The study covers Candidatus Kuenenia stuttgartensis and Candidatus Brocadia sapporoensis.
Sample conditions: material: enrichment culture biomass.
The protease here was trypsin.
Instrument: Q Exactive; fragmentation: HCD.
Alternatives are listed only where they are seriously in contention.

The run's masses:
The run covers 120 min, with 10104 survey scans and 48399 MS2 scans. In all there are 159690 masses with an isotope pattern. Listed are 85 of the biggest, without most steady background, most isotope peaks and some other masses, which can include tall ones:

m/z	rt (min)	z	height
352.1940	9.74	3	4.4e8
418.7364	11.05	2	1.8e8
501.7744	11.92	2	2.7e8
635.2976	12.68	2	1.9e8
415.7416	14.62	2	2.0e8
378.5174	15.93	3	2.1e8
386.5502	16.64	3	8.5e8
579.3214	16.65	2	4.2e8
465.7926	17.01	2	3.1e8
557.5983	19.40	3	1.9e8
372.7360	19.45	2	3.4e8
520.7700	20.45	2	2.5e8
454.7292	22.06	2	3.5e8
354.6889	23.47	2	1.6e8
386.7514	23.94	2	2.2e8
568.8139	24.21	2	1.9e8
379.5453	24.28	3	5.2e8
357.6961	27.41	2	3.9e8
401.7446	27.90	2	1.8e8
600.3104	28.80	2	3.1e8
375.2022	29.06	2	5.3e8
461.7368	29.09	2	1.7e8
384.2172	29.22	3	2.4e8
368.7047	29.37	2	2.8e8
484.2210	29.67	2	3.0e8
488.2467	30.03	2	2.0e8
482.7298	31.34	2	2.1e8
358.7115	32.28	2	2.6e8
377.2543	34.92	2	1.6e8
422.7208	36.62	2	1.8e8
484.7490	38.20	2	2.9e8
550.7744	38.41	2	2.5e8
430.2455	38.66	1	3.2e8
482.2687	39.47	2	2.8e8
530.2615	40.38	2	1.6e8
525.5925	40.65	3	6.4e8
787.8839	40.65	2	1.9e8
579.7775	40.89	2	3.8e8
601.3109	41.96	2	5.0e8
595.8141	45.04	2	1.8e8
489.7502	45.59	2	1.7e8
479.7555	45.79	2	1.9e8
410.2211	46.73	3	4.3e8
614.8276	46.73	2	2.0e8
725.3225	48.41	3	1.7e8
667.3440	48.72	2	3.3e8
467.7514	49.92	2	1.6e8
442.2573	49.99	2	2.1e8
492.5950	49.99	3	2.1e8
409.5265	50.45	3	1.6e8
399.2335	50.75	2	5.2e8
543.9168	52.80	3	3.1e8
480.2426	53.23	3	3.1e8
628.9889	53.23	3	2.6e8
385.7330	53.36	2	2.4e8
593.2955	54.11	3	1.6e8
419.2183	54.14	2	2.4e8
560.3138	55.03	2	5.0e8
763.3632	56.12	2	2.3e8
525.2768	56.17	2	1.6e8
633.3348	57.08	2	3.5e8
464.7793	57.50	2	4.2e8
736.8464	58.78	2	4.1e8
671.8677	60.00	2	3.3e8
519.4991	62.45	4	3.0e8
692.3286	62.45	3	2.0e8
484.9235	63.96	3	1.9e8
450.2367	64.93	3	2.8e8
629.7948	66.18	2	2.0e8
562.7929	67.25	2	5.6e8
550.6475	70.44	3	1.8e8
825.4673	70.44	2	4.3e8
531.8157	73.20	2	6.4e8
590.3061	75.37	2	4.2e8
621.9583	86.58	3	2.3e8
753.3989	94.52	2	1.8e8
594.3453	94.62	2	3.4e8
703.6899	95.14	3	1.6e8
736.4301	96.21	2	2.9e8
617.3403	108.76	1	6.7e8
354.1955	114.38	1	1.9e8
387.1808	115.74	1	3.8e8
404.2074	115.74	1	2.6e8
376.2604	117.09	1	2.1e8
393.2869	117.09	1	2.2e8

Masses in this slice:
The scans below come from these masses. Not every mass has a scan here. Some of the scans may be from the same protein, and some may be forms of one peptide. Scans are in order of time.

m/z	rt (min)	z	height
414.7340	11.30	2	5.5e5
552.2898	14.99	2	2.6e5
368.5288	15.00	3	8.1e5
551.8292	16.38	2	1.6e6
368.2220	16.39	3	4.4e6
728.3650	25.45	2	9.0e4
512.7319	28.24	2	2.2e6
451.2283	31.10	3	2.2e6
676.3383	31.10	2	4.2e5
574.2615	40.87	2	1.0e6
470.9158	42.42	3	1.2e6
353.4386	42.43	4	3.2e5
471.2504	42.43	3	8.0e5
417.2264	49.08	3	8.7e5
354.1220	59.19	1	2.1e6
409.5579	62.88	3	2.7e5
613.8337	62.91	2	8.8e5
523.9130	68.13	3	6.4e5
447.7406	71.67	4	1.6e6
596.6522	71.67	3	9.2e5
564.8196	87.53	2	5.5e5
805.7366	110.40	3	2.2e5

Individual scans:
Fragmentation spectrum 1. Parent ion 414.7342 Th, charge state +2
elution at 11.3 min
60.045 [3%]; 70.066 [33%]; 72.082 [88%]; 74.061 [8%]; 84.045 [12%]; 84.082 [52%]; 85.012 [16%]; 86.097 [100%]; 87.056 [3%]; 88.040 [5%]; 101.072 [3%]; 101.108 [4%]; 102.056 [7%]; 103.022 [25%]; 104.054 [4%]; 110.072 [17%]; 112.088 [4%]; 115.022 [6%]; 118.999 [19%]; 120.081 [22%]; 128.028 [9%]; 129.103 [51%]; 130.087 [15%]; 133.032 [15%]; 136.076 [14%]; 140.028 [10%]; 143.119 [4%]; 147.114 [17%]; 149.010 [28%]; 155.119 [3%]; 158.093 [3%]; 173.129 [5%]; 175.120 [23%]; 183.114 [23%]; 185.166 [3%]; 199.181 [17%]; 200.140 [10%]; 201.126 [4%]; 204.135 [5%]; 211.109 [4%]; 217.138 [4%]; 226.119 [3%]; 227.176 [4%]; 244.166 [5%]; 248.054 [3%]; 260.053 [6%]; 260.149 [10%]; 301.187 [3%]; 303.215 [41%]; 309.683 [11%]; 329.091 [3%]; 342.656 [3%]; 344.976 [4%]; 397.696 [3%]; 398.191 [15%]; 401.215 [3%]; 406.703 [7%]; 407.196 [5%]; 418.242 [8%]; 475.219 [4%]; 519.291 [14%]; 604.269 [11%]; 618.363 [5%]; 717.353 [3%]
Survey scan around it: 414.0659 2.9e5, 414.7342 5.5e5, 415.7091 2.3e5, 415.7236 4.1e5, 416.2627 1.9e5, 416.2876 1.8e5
Ions assigned:
y1 +R: 175.120
y2 +K: 303.215
y3 +D: 418.242
y4 +T: 519.291
y4++: 260.149
y5 +V: 618.363
y5++: 309.683
b2 +[-17.0265]-QV: 211.109
y1-NH3: 158.093
y3-NH3: 401.215
a1: 84.045
a2: 183.114
immonium V: 72.082
immonium T: 74.061
immonium K-NH3: 84.082
immonium D: 88.040
immonium Q: 101.072
immonium K: 101.108
immonium R-NH3: 112.088
Shortlist:
#1 [-17.0265]-QVVTDKR (0.75)

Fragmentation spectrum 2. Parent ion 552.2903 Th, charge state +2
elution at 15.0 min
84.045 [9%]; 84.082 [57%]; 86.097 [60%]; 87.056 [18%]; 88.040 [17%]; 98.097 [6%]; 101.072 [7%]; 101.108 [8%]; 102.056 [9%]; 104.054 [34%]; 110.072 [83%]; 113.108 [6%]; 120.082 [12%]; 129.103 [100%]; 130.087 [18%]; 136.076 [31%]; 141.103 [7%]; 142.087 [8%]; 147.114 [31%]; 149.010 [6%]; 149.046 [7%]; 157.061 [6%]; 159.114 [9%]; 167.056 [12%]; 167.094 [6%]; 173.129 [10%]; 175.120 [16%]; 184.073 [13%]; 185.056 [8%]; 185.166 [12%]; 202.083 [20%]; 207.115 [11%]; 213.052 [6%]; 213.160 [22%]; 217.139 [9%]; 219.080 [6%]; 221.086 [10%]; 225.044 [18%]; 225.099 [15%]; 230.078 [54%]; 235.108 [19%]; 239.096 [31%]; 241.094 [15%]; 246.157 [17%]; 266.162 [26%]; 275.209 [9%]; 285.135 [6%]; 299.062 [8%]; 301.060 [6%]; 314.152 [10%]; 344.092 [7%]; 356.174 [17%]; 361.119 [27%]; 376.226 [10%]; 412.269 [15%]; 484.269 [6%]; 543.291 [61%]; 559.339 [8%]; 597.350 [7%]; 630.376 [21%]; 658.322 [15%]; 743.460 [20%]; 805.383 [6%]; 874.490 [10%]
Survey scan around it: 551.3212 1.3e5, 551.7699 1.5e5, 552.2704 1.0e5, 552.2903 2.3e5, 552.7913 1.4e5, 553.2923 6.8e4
Ions assigned:
y1 +K: 147.114
y2 +K: 275.209
y3 +H: 412.269
y4 +F: 559.339
y5 +A: 630.376
y6 +I: 743.460
b2 +ND: 230.078
b3 +M: 361.119
y1-H2O: 129.103
y1-NH3: 130.087
b2-NH3: 213.052
b3-NH3: 344.092
a1: 87.056
a2: 202.083
internal HK: 266.162
internal FH: 285.135
internal AFH: 356.174
internal AFHK: 484.269
immonium K-NH3: 84.082
immonium L/I: 86.097
immonium D: 88.040
immonium K: 101.108
immonium M: 104.054
immonium H: 110.072
immonium F: 120.082
Shortlist:
#1 NDMIAFHKK (0.99)

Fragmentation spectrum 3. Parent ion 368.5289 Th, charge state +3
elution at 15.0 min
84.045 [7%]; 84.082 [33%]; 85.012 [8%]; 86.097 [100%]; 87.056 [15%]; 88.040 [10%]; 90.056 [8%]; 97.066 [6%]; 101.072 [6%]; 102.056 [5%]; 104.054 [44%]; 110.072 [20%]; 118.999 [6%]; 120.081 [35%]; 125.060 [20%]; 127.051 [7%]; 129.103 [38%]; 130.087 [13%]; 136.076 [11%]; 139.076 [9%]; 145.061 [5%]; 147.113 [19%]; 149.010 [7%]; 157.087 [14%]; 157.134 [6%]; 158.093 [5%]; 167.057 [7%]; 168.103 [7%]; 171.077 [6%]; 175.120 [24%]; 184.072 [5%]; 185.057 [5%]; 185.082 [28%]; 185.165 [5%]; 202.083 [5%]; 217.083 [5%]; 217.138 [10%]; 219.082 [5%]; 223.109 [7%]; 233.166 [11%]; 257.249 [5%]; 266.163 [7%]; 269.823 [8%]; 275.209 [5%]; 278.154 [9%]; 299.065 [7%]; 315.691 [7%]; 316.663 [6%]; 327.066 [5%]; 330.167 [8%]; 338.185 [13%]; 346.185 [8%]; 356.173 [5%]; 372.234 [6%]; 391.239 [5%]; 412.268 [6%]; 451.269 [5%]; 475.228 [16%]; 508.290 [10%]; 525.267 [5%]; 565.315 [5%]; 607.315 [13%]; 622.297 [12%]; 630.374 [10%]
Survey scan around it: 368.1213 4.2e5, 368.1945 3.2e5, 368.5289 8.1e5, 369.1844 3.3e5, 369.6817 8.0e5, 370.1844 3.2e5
The same neutral mass as scan 2, in a different charge state and at about the same time. The peaks in common include that scan's y1, y2, y3 and y5.
Ions assigned:
y1 +K: 147.113
y2 +K: 275.209
y3 +H: 412.268
y5 +AF: 630.374
y5++: 315.691
y6++ +I: 372.234
y1-H2O: 129.103
y1-NH3: 130.087
a1: 87.056
a2: 202.083
internal AFH: 356.173
immonium K-NH3: 84.082
immonium L/I: 86.097
immonium D: 88.040
immonium M: 104.054
immonium H: 110.072
immonium F: 120.081
Shortlist:
#1 NDMIAFHKK (0.99)

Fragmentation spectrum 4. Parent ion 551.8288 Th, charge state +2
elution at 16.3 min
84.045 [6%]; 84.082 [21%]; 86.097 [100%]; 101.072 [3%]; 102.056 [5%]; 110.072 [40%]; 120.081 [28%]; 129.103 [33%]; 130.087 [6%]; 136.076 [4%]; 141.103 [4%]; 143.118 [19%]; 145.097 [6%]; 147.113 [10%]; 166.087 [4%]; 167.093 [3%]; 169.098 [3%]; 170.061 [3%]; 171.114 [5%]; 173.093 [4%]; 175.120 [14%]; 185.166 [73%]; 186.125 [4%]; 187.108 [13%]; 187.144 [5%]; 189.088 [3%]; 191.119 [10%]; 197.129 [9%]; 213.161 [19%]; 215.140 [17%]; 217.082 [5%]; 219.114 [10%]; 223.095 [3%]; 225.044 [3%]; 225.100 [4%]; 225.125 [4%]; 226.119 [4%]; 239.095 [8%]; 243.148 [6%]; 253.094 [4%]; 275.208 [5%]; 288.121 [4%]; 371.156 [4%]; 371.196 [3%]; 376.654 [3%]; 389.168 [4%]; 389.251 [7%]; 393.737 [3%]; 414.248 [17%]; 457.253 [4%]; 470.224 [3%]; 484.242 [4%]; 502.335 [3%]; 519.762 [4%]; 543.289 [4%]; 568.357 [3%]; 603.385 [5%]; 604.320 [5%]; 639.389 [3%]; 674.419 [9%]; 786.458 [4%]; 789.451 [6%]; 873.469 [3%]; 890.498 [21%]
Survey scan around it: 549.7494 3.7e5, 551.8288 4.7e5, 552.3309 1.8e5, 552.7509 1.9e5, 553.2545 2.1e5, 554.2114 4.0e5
Ions assigned:
y1 +K: 147.113
y2 +K: 275.208
y3 +N: 389.251
y4 +L: 502.335
y5 +T: 603.385
y6 +A: 674.419
y7 +D: 789.451
y8 +T: 890.498
b2 +VI: 213.161
y1-H2O: 129.103
y1-NH3: 130.087
y8-NH3: 873.469
a2: 185.166
internal AT-CO: 145.097
internal AT: 173.093
internal IT-CO: 187.144
internal TD-CO: 189.088
internal IT-H2O: 197.129
internal IT: 215.140
internal TD: 217.082
internal NK: 243.148
internal TDA: 288.121
internal TDAT: 389.168
immonium K-NH3: 84.082
immonium L/I: 86.097
Shortlist:
#1 VITDATLNKK (0.99)

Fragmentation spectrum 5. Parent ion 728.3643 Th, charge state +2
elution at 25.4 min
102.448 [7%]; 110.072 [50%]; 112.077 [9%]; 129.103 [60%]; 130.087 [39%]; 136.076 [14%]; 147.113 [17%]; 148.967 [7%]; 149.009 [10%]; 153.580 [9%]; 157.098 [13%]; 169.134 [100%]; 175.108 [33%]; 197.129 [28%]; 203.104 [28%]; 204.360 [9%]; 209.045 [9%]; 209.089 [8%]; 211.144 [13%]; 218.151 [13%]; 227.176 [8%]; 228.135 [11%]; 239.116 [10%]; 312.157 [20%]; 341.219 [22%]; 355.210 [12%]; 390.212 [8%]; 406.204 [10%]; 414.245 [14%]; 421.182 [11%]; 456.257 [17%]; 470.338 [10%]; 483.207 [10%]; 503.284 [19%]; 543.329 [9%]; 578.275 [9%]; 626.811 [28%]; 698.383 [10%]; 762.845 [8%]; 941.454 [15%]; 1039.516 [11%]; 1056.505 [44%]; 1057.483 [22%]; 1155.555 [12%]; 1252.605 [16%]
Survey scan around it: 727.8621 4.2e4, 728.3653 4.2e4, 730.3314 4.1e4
Ions assigned:
y1 +K: 147.113
y2 +A: 218.151
y3 +H: 355.210
y4 +T: 456.257
y6 +EL: 698.383
y8 +NE: 941.454
y9 +D: 1056.505
y10 +V: 1155.555
y10++: 578.275
y11 +P: 1252.605
y11++: 626.811
b2 +TT: 203.104
y1-H2O: 129.103
y1-NH3: 130.087
a2: 175.108
internal PV-CO: 169.134
internal PV: 197.129
internal TH: 239.116
internal PVD: 312.157
immonium H: 110.072
Shortlist:
#1 TTPVDNEELTHAK via the M+1 peak (0.99)

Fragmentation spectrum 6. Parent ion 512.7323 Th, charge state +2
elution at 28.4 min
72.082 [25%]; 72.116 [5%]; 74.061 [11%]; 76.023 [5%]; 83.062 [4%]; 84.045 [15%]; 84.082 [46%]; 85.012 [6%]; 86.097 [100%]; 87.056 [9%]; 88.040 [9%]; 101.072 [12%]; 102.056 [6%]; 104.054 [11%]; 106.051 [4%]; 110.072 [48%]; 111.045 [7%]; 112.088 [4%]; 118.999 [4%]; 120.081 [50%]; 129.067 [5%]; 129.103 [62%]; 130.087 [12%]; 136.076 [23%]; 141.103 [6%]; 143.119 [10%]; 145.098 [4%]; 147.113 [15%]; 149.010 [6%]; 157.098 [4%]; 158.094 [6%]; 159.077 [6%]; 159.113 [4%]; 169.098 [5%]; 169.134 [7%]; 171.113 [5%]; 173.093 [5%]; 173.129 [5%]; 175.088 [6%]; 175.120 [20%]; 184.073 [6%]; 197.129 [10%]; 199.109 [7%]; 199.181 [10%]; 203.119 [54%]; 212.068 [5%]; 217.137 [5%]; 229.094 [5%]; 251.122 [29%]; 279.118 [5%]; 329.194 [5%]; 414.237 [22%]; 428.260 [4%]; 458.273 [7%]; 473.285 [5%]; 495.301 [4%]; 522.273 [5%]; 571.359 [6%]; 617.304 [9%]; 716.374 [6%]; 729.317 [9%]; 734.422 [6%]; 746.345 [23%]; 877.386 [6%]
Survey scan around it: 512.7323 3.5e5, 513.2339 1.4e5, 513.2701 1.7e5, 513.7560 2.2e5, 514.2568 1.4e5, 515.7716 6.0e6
Ions assigned:
y5: 617.304
y6 +E: 746.345
y7 +M: 877.386
b2 +FM: 279.118
y6-NH3: 729.317
a2: 251.122
immonium V: 72.082
immonium E-H2O: 84.045
immonium N: 87.056
immonium D: 88.040
immonium E: 102.056
immonium M: 104.054
immonium R-NH3: 112.088
immonium F: 120.081
Shortlist:
#1 FMENVRDN (0.55)

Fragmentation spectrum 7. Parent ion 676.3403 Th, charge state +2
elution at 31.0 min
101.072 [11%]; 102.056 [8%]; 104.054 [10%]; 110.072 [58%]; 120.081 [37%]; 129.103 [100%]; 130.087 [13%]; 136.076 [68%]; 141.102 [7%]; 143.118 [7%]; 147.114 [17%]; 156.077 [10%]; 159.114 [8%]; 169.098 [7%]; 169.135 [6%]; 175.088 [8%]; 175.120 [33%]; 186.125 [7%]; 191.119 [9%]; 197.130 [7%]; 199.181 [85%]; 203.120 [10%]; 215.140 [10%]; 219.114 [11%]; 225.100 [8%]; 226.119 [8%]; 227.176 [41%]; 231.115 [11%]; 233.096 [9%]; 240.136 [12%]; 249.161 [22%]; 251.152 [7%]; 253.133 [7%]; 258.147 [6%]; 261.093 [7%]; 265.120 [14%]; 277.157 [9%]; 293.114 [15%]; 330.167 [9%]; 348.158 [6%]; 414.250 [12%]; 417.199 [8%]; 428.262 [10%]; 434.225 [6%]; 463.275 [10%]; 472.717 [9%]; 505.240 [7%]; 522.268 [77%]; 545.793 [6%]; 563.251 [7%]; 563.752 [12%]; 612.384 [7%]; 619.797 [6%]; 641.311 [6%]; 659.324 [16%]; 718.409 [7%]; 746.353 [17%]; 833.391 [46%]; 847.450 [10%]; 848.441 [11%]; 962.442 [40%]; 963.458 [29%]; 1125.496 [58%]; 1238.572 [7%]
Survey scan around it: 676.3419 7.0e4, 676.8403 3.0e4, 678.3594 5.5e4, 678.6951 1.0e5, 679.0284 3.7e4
Ions assigned:
y1 +R: 175.120
y4 +PYS: 522.268
y5 +H: 659.324
y5++: 330.167
y6 +S: 746.353
y7 +S: 833.391
y7++: 417.199
y8 +E: 962.442
y9 +Y: 1125.496
y9++: 563.251
y10 +L: 1238.572
y10++: 619.797
b2 +IL: 227.176
y4-NH3: 505.240
y5-H2O: 641.311
y8-H2O++: 472.717
a2: 199.181
internal SH: 225.100
internal LY-CO: 249.161
internal YE-CO: 265.120
internal LY: 277.157
internal YE: 293.114
internal PYS: 348.158
immonium E: 102.056
immonium H: 110.072
immonium Y: 136.076
Shortlist:
#1 ILYESSHPYSR (0.99)

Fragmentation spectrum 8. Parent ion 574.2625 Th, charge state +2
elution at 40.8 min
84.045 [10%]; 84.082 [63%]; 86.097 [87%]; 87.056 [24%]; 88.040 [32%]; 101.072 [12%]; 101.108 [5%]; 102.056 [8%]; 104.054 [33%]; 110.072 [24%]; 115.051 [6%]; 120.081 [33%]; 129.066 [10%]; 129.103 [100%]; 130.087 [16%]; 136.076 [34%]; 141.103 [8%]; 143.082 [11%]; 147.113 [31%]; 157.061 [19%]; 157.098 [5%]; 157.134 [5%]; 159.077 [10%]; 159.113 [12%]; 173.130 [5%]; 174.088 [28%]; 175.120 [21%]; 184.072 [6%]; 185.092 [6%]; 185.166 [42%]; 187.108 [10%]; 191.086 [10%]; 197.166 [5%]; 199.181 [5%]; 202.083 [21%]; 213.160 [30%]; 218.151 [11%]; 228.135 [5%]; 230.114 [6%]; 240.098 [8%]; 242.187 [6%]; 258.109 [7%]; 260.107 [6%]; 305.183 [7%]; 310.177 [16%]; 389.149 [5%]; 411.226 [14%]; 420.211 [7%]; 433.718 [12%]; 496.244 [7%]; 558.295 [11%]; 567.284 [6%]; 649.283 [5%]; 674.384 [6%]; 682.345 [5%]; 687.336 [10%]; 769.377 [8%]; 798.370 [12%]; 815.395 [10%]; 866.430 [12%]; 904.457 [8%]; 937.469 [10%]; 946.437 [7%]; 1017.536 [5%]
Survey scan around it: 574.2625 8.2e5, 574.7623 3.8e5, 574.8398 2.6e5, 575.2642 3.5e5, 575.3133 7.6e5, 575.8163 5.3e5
Ions assigned:
y1 +K: 147.113
y2 +Y: 310.177
y3 +T: 411.226
y4 +F: 558.295
y5 +E: 687.336
y6 +Q: 815.395
y7 +M: 946.437
b2 +NS: 202.083
y1-H2O: 129.103
y1-NH3: 130.087
y6-NH3: 798.370
b2-H2O: 184.072
a1: 87.056
a2: 174.088
internal MQE: 389.149
immonium E-H2O: 84.045
immonium K-NH3: 84.082
immonium Q: 101.072
immonium K: 101.108
immonium E: 102.056
immonium M: 104.054
immonium F: 120.081
immonium Y: 136.076
Shortlist:
#1 NSMQEFTYK (0.99)

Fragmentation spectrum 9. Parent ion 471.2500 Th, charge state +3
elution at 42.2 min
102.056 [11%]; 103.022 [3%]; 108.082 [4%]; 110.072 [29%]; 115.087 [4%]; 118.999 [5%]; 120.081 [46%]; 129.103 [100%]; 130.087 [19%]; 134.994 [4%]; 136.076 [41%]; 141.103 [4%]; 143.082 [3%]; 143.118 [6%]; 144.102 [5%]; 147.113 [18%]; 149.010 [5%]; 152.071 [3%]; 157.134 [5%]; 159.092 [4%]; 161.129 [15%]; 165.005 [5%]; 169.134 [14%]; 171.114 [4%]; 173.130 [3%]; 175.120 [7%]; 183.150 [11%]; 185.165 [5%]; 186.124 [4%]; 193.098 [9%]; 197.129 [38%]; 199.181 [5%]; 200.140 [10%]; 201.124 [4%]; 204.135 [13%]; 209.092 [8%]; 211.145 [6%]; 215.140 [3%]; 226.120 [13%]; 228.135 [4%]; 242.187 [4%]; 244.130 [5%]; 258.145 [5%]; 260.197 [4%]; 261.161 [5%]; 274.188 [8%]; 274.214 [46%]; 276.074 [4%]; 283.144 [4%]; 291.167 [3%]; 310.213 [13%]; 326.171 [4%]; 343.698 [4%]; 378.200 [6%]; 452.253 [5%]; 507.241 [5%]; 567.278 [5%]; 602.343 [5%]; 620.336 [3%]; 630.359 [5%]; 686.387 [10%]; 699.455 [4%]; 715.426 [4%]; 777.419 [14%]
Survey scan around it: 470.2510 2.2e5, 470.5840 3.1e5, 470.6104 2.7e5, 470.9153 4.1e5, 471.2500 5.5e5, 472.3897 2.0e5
Ions assigned:
y1 +K: 147.113
y2 +G: 204.135
y4 +TF: 452.253
y5 +D: 567.278
y7 +PL: 777.419
b2 +DK: 244.130
y1-H2O: 129.103
y1-NH3: 130.087
y2-H2O: 186.124
b2-H2O: 226.120
internal PLD: 326.171
immonium F: 120.081
Shortlist:
#1 DKFDKPLDTFGK via the M+1 peak (0.99)

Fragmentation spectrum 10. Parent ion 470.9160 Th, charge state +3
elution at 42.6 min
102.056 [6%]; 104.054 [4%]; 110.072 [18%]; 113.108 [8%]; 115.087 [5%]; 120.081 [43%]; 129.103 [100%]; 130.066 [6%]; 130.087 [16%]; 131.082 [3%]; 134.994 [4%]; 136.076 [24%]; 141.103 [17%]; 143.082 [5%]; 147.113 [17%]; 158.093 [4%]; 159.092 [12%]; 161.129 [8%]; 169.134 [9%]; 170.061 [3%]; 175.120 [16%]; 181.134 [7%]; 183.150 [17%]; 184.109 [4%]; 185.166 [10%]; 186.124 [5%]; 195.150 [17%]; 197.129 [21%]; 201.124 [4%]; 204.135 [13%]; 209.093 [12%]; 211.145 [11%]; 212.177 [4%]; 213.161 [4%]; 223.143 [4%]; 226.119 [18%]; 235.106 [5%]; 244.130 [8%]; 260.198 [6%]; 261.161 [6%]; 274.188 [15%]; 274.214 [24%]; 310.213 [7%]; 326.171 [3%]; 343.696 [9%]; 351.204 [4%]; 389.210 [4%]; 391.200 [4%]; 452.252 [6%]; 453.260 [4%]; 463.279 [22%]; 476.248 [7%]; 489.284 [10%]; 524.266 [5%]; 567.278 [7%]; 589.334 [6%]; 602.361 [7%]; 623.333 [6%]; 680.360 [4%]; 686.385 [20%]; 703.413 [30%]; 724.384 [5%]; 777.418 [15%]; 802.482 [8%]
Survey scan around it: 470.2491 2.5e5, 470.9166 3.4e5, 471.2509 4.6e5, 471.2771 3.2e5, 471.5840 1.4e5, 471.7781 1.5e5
Ions assigned:
y1 +K: 147.113
y2 +G: 204.135
y3 +F: 351.204
y4 +T: 452.252
y5 +D: 567.278
y6 +L: 680.360
y7 +P: 777.418
y7++: 389.210
y8++ +K: 453.260
b2 +DK: 244.130
b3 +F: 391.200
y1-H2O: 129.103
y1-NH3: 130.087
y2-H2O: 186.124
b2-H2O: 226.119
internal PLD: 326.171
immonium F: 120.081
Shortlist:
#1 DKFDKPLDTFGK (0.99)

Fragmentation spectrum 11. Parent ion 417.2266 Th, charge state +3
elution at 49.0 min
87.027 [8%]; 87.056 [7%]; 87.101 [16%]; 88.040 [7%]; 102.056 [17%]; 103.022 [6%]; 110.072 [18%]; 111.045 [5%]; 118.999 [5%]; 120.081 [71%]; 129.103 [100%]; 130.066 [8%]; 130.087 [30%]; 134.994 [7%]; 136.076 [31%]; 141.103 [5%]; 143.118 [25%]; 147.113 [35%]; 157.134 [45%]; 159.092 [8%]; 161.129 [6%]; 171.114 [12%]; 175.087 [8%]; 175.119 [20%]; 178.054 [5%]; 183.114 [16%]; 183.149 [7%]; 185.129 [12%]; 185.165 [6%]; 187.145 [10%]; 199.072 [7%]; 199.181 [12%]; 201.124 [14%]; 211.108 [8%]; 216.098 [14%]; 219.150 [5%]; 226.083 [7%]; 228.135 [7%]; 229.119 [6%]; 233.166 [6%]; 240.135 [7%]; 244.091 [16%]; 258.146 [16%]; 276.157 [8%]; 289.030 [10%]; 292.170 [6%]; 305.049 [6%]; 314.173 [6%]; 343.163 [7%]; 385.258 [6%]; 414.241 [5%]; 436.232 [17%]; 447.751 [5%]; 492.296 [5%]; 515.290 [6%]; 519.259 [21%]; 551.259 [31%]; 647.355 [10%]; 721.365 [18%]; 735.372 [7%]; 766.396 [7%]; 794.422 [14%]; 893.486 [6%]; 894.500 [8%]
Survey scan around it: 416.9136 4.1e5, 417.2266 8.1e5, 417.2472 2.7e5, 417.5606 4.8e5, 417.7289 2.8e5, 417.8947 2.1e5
Ions assigned:
y1 +K: 147.113
y2 +E: 276.157
y4 +GW: 519.259
y5 +K: 647.355
y6 +F: 794.422
y7 +V: 893.486
b2 +LN: 228.135
y1-H2O: 129.103
y1-NH3: 130.087
y2-H2O: 258.146
b2-NH3: 211.108
internal NEV: 343.163
immonium N: 87.056
immonium E: 102.056
immonium F: 120.081
immonium W: 159.092
Shortlist:
#1 LNEVFKGWEK (0.99)

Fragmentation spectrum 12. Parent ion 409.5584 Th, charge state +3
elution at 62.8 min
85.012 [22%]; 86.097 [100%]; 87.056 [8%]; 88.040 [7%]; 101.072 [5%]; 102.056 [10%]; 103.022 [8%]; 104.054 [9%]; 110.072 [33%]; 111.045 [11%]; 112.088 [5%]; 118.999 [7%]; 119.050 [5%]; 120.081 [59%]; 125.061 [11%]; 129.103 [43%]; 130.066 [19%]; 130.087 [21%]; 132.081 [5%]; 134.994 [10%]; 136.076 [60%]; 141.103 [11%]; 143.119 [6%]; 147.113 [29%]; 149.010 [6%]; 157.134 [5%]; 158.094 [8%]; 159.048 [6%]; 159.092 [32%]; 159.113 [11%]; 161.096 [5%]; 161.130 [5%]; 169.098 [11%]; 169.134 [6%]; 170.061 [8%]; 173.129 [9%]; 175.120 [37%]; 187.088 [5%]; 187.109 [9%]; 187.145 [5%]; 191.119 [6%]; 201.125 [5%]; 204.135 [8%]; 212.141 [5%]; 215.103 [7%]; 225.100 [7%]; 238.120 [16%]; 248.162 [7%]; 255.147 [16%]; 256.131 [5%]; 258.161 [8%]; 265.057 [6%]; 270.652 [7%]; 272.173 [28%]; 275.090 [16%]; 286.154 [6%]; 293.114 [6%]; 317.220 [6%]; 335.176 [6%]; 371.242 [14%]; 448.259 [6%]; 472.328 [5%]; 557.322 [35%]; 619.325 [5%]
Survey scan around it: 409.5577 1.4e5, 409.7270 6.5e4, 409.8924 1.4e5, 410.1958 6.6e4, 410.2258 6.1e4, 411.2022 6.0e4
Ions assigned:
y1 +R: 175.120
y2 +P: 272.173
y3 +V: 371.242
y4 +W: 557.322
b2 +VD: 215.103
y1-NH3: 158.094
y2-NH3: 255.147
y4-NH3++: 270.652
a2: 187.109
internal PAS-H2O: 238.120
internal PAS: 256.131
immonium D: 88.040
immonium R-NH3: 112.088
immonium W: 159.092
Shortlist:
#1 VDTPASVWVPR (0.99)

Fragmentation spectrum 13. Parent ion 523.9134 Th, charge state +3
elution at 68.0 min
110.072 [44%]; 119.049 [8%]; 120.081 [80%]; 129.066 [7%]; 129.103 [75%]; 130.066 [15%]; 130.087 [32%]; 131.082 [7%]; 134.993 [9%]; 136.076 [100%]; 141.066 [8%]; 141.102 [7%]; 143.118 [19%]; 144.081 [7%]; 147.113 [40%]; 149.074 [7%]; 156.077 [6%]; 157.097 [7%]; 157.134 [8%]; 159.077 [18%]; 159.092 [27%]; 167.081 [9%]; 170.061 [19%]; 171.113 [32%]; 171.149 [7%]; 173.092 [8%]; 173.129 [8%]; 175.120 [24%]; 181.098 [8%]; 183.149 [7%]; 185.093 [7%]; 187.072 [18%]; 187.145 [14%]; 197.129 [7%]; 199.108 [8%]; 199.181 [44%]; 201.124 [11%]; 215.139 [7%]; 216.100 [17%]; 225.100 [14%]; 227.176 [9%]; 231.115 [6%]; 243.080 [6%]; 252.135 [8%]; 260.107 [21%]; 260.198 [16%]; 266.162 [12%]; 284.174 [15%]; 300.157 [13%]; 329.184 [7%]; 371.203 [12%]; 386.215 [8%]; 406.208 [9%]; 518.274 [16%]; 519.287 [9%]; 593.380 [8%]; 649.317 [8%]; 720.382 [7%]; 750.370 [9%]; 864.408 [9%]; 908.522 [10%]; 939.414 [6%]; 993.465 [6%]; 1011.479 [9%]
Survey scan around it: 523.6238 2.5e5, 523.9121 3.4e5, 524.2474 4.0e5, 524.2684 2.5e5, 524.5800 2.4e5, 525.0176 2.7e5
Ions assigned:
y1 +K: 147.113
y2 +H: 284.174
y3 +S: 371.203
y4 +F: 518.274
y5 +M: 649.317
y6 +T: 750.370
y7 +N: 864.408
y8 +F: 1011.479
b2 +LG: 171.113
b3 +E: 300.157
y1-H2O: 129.103
y1-NH3: 130.087
y2-H2O: 266.162
y8-H2O: 993.465
a2: 143.118
immonium H: 110.072
immonium F: 120.081
Shortlist:
#1 LGEMQFNTMFSHK (0.99)

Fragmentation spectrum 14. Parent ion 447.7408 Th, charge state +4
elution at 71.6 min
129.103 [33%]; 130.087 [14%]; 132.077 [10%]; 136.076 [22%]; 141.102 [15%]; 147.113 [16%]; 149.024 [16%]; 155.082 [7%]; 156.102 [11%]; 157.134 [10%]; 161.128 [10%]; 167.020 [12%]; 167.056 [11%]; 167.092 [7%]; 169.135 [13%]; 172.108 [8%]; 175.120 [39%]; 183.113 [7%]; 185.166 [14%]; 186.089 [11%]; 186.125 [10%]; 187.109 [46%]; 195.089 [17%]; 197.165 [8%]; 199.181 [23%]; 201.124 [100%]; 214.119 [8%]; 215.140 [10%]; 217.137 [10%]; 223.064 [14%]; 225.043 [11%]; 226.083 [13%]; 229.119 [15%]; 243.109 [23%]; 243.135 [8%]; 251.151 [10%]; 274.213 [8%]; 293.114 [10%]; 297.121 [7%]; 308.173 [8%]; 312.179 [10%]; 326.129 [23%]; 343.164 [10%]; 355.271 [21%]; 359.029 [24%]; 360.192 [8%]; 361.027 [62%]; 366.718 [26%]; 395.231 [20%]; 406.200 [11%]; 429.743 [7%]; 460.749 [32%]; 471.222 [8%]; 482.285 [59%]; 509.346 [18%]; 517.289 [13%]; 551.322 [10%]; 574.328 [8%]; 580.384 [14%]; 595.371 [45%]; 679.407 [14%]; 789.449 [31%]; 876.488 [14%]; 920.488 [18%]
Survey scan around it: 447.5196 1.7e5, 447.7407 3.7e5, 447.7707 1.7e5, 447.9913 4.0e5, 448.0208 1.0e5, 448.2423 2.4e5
Ions assigned:
y1 +R: 175.120
y2 +H: 312.179
y4 +GI: 482.285
y5 +L: 595.371
y6++ +H: 366.718
y7 +G: 789.449
y7++: 395.231
y8 +M: 920.488
y8++: 460.749
y9++ +I: 517.289
b2 +DI: 229.119
b3 +N: 343.164
b4 +Q: 471.222
a2: 201.124
internal GHL: 308.173
internal MGH: 326.129
Shortlist:
#1 DINQANVIMGHLGIHR (0.99)

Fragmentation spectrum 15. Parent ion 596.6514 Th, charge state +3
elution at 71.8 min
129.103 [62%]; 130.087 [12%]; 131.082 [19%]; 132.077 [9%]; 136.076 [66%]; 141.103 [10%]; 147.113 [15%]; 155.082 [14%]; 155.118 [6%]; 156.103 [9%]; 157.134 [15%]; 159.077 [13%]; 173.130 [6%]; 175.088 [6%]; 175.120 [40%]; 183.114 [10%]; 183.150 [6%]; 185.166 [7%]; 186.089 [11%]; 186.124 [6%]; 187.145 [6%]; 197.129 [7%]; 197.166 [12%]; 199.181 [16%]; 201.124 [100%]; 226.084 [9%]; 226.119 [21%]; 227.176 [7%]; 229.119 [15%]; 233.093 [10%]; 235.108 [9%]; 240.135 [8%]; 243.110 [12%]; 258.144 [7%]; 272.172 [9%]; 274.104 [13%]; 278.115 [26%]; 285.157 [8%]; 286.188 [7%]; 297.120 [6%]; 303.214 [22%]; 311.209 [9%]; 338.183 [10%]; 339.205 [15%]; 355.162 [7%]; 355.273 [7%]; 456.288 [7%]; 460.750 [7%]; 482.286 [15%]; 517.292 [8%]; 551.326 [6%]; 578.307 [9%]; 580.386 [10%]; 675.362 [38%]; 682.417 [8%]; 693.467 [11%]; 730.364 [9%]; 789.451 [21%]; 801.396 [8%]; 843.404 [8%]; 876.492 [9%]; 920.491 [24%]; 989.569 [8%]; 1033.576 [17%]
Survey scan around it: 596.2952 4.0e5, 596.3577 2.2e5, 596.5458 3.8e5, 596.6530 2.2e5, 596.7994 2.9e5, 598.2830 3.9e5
The same neutral mass as scan 14, at another charge and at about the same time. The peaks in common include that scan's b2, y1, y4, y7, y8, y8++ and y9++.
Ions assigned:
y1 +R: 175.120
y4 +GIH: 482.286
y7 +GHL: 789.451
y8 +M: 920.491
y8++: 460.750
y9 +I: 1033.576
y9++: 517.292
b2 +DI: 229.119
a2: 201.124
internal ANV: 285.157
Shortlist:
#1 DINQANVIMGHLGIHR (0.90)

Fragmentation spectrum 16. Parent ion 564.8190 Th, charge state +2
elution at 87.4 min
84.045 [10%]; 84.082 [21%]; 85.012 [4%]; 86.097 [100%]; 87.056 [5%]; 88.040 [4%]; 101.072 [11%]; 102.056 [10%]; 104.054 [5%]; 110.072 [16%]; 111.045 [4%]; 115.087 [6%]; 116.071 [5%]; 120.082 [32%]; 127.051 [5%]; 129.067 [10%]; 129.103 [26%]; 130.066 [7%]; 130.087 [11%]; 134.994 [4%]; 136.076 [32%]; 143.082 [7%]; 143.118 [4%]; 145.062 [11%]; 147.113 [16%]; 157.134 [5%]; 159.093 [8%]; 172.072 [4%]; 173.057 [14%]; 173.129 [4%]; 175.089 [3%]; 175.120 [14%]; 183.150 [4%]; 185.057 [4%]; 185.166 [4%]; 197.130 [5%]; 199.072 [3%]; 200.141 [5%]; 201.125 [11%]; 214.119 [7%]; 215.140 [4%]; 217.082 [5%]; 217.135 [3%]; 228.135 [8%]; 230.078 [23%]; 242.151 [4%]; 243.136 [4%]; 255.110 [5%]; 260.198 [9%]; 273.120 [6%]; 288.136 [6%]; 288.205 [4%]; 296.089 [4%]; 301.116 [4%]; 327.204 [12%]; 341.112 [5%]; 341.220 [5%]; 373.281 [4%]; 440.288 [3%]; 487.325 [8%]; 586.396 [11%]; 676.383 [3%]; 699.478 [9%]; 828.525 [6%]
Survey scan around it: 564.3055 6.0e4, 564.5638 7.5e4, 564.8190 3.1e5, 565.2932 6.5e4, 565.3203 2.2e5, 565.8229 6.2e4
Ions assigned:
y1 +K: 147.113
y2 +L: 260.198
y3 +L: 373.281
y4 +N: 487.325
y5 +V: 586.396
y6 +I: 699.478
y7 +E: 828.525
b2 +DG: 173.057
b3 +G: 230.078
b4 +A: 301.116
y1-H2O: 129.103
y1-NH3: 130.087
a1: 88.040
a2: 145.062
a4: 273.120
internal IVN: 327.204
internal NLL: 341.220
internal IVNL: 440.288
immonium E-H2O: 84.045
immonium K-NH3: 84.082
immonium L/I: 86.097
immonium N: 87.056
immonium E: 102.056
Shortlist:
#1 DGGAEIVNLLK (0.99)

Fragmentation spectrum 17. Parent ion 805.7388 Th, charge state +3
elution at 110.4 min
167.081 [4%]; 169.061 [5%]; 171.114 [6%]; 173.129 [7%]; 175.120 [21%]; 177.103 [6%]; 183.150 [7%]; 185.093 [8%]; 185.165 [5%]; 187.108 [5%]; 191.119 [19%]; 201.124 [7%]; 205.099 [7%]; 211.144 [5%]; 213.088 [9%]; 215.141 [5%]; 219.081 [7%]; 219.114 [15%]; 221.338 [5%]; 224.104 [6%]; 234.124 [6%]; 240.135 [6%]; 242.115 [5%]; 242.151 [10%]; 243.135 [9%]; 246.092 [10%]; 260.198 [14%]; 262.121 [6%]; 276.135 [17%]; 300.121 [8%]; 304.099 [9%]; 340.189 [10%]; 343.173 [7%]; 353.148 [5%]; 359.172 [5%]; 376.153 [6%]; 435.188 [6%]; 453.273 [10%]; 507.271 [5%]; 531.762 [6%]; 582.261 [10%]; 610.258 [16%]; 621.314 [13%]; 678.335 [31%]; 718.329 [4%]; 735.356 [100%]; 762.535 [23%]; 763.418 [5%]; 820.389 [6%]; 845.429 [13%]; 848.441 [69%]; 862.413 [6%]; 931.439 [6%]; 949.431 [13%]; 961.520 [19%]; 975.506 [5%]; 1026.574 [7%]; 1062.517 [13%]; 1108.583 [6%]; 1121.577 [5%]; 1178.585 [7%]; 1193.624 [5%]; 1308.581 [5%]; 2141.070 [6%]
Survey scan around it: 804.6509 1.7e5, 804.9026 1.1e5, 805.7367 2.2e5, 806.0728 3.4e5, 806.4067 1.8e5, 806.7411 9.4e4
Ions assigned:
y1 +R: 175.120
y4 +FNA: 507.271
y6 +GG: 621.314
y7 +G: 678.335
y8 +G: 735.356
y9 +L: 848.441
y10 +I: 961.520
y11 +F: 1108.583
b2 +SP: 185.093
b3 +D: 300.121
b5 +YF: 610.258
b7 +PI: 820.389
b8 +E: 949.431
b9 +I: 1062.517
y3-NH3: 343.173
y8-NH3: 718.329
b2-H2O: 167.081
a5: 582.261
internal LG: 171.114
internal GF-CO: 177.103
internal PI-CO: 183.150
internal GF: 205.099
internal PI: 211.144
internal PD: 213.088
internal IE-CO: 215.141
internal NF-CO: 234.124
internal IE: 243.135
internal MN: 246.092
internal NF: 262.121
internal PIE: 340.189
internal PDY: 376.153
internal PIEI: 453.273
Shortlist:
#1 SPDYFPIEIMNFILGGGGFNAR (0.99)

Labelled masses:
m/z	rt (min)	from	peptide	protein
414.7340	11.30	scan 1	[-17.0265]-QVVTDKR (uncertain)	Exported protein (Q1PV57), if the peptide is right
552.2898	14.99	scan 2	NDMIAFHKK	Putative mitochondrial processing peptidase (Q1PXU5)
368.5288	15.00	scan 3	NDMIAFHKK	Putative mitochondrial processing peptidase (Q1PXU5)
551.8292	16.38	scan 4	VITDATLNKK	Exported protein (Q1PV57)
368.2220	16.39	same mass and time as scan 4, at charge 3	VITDATLNKK	Exported protein (Q1PV57)
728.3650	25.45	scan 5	TTPVDNEELTHAK via the M+1 peak	Putative mitochondrial processing peptidase (Q1PXU5)
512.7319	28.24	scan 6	FMENVRDN (uncertain)	Exported protein (Q1PV57), if the peptide is right
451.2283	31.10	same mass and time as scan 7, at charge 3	ILYESSHPYSR	Putative mitochondrial processing peptidase (Q1PXU5)
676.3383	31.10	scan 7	ILYESSHPYSR	Putative mitochondrial processing peptidase (Q1PXU5)
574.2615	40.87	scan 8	NSMQEFTYK	Exported protein (Q1PV57)
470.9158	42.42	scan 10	DKFDKPLDTFGK	Putative mitochondrial processing peptidase (Q1PXU5)
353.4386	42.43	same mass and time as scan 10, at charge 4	DKFDKPLDTFGK	Putative mitochondrial processing peptidase (Q1PXU5)
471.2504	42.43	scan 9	DKFDKPLDTFGK via the M+1 peak	Putative mitochondrial processing peptidase (Q1PXU5)
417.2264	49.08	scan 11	LNEVFKGWEK	Putative mitochondrial processing peptidase (Q1PXU5)
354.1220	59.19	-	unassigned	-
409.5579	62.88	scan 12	VDTPASVWVPR	Exported protein (Q1PV57)
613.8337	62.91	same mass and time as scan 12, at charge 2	VDTPASVWVPR	Exported protein (Q1PV57)
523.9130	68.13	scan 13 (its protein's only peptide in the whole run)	LGEMQFNTMFSHK	Uncharacterized protein (Q1Q3X0) (rests on one peptide)
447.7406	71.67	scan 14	DINQANVIMGHLGIHR	Putative mitochondrial processing peptidase (Q1PXU5)
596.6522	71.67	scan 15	DINQANVIMGHLGIHR	Putative mitochondrial processing peptidase (Q1PXU5)
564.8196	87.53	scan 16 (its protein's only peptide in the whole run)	DGGAEIVNLLK	mdh (rests on one peptide)
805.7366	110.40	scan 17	SPDYFPIEIMNFILGGGGFNAR	Putative mitochondrial processing peptidase (Q1PXU5)

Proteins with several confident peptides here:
- Scans 2, 3, 5, 7, 9, 10, 11, 14, 15 and 17: 7 peptides of Putative mitochondrial processing peptidase (KsCSTR_03800, Q1PXU5, Kuenenia stuttgartiensis). These scans cover residues 210-220, 235-243, 267-276, 301-316, 318-339, 394-406 and 477-488 of its 495 residues.
- Scans 4, 8 and 12: 3 peptides of Exported protein (KsCSTR_00790, Q1PV57, Kuenenia stuttgartiensis). These scans cover residues 44-53, 80-88 and 99-109 of its 142 residues. Scans 1 and 6 may belong here too.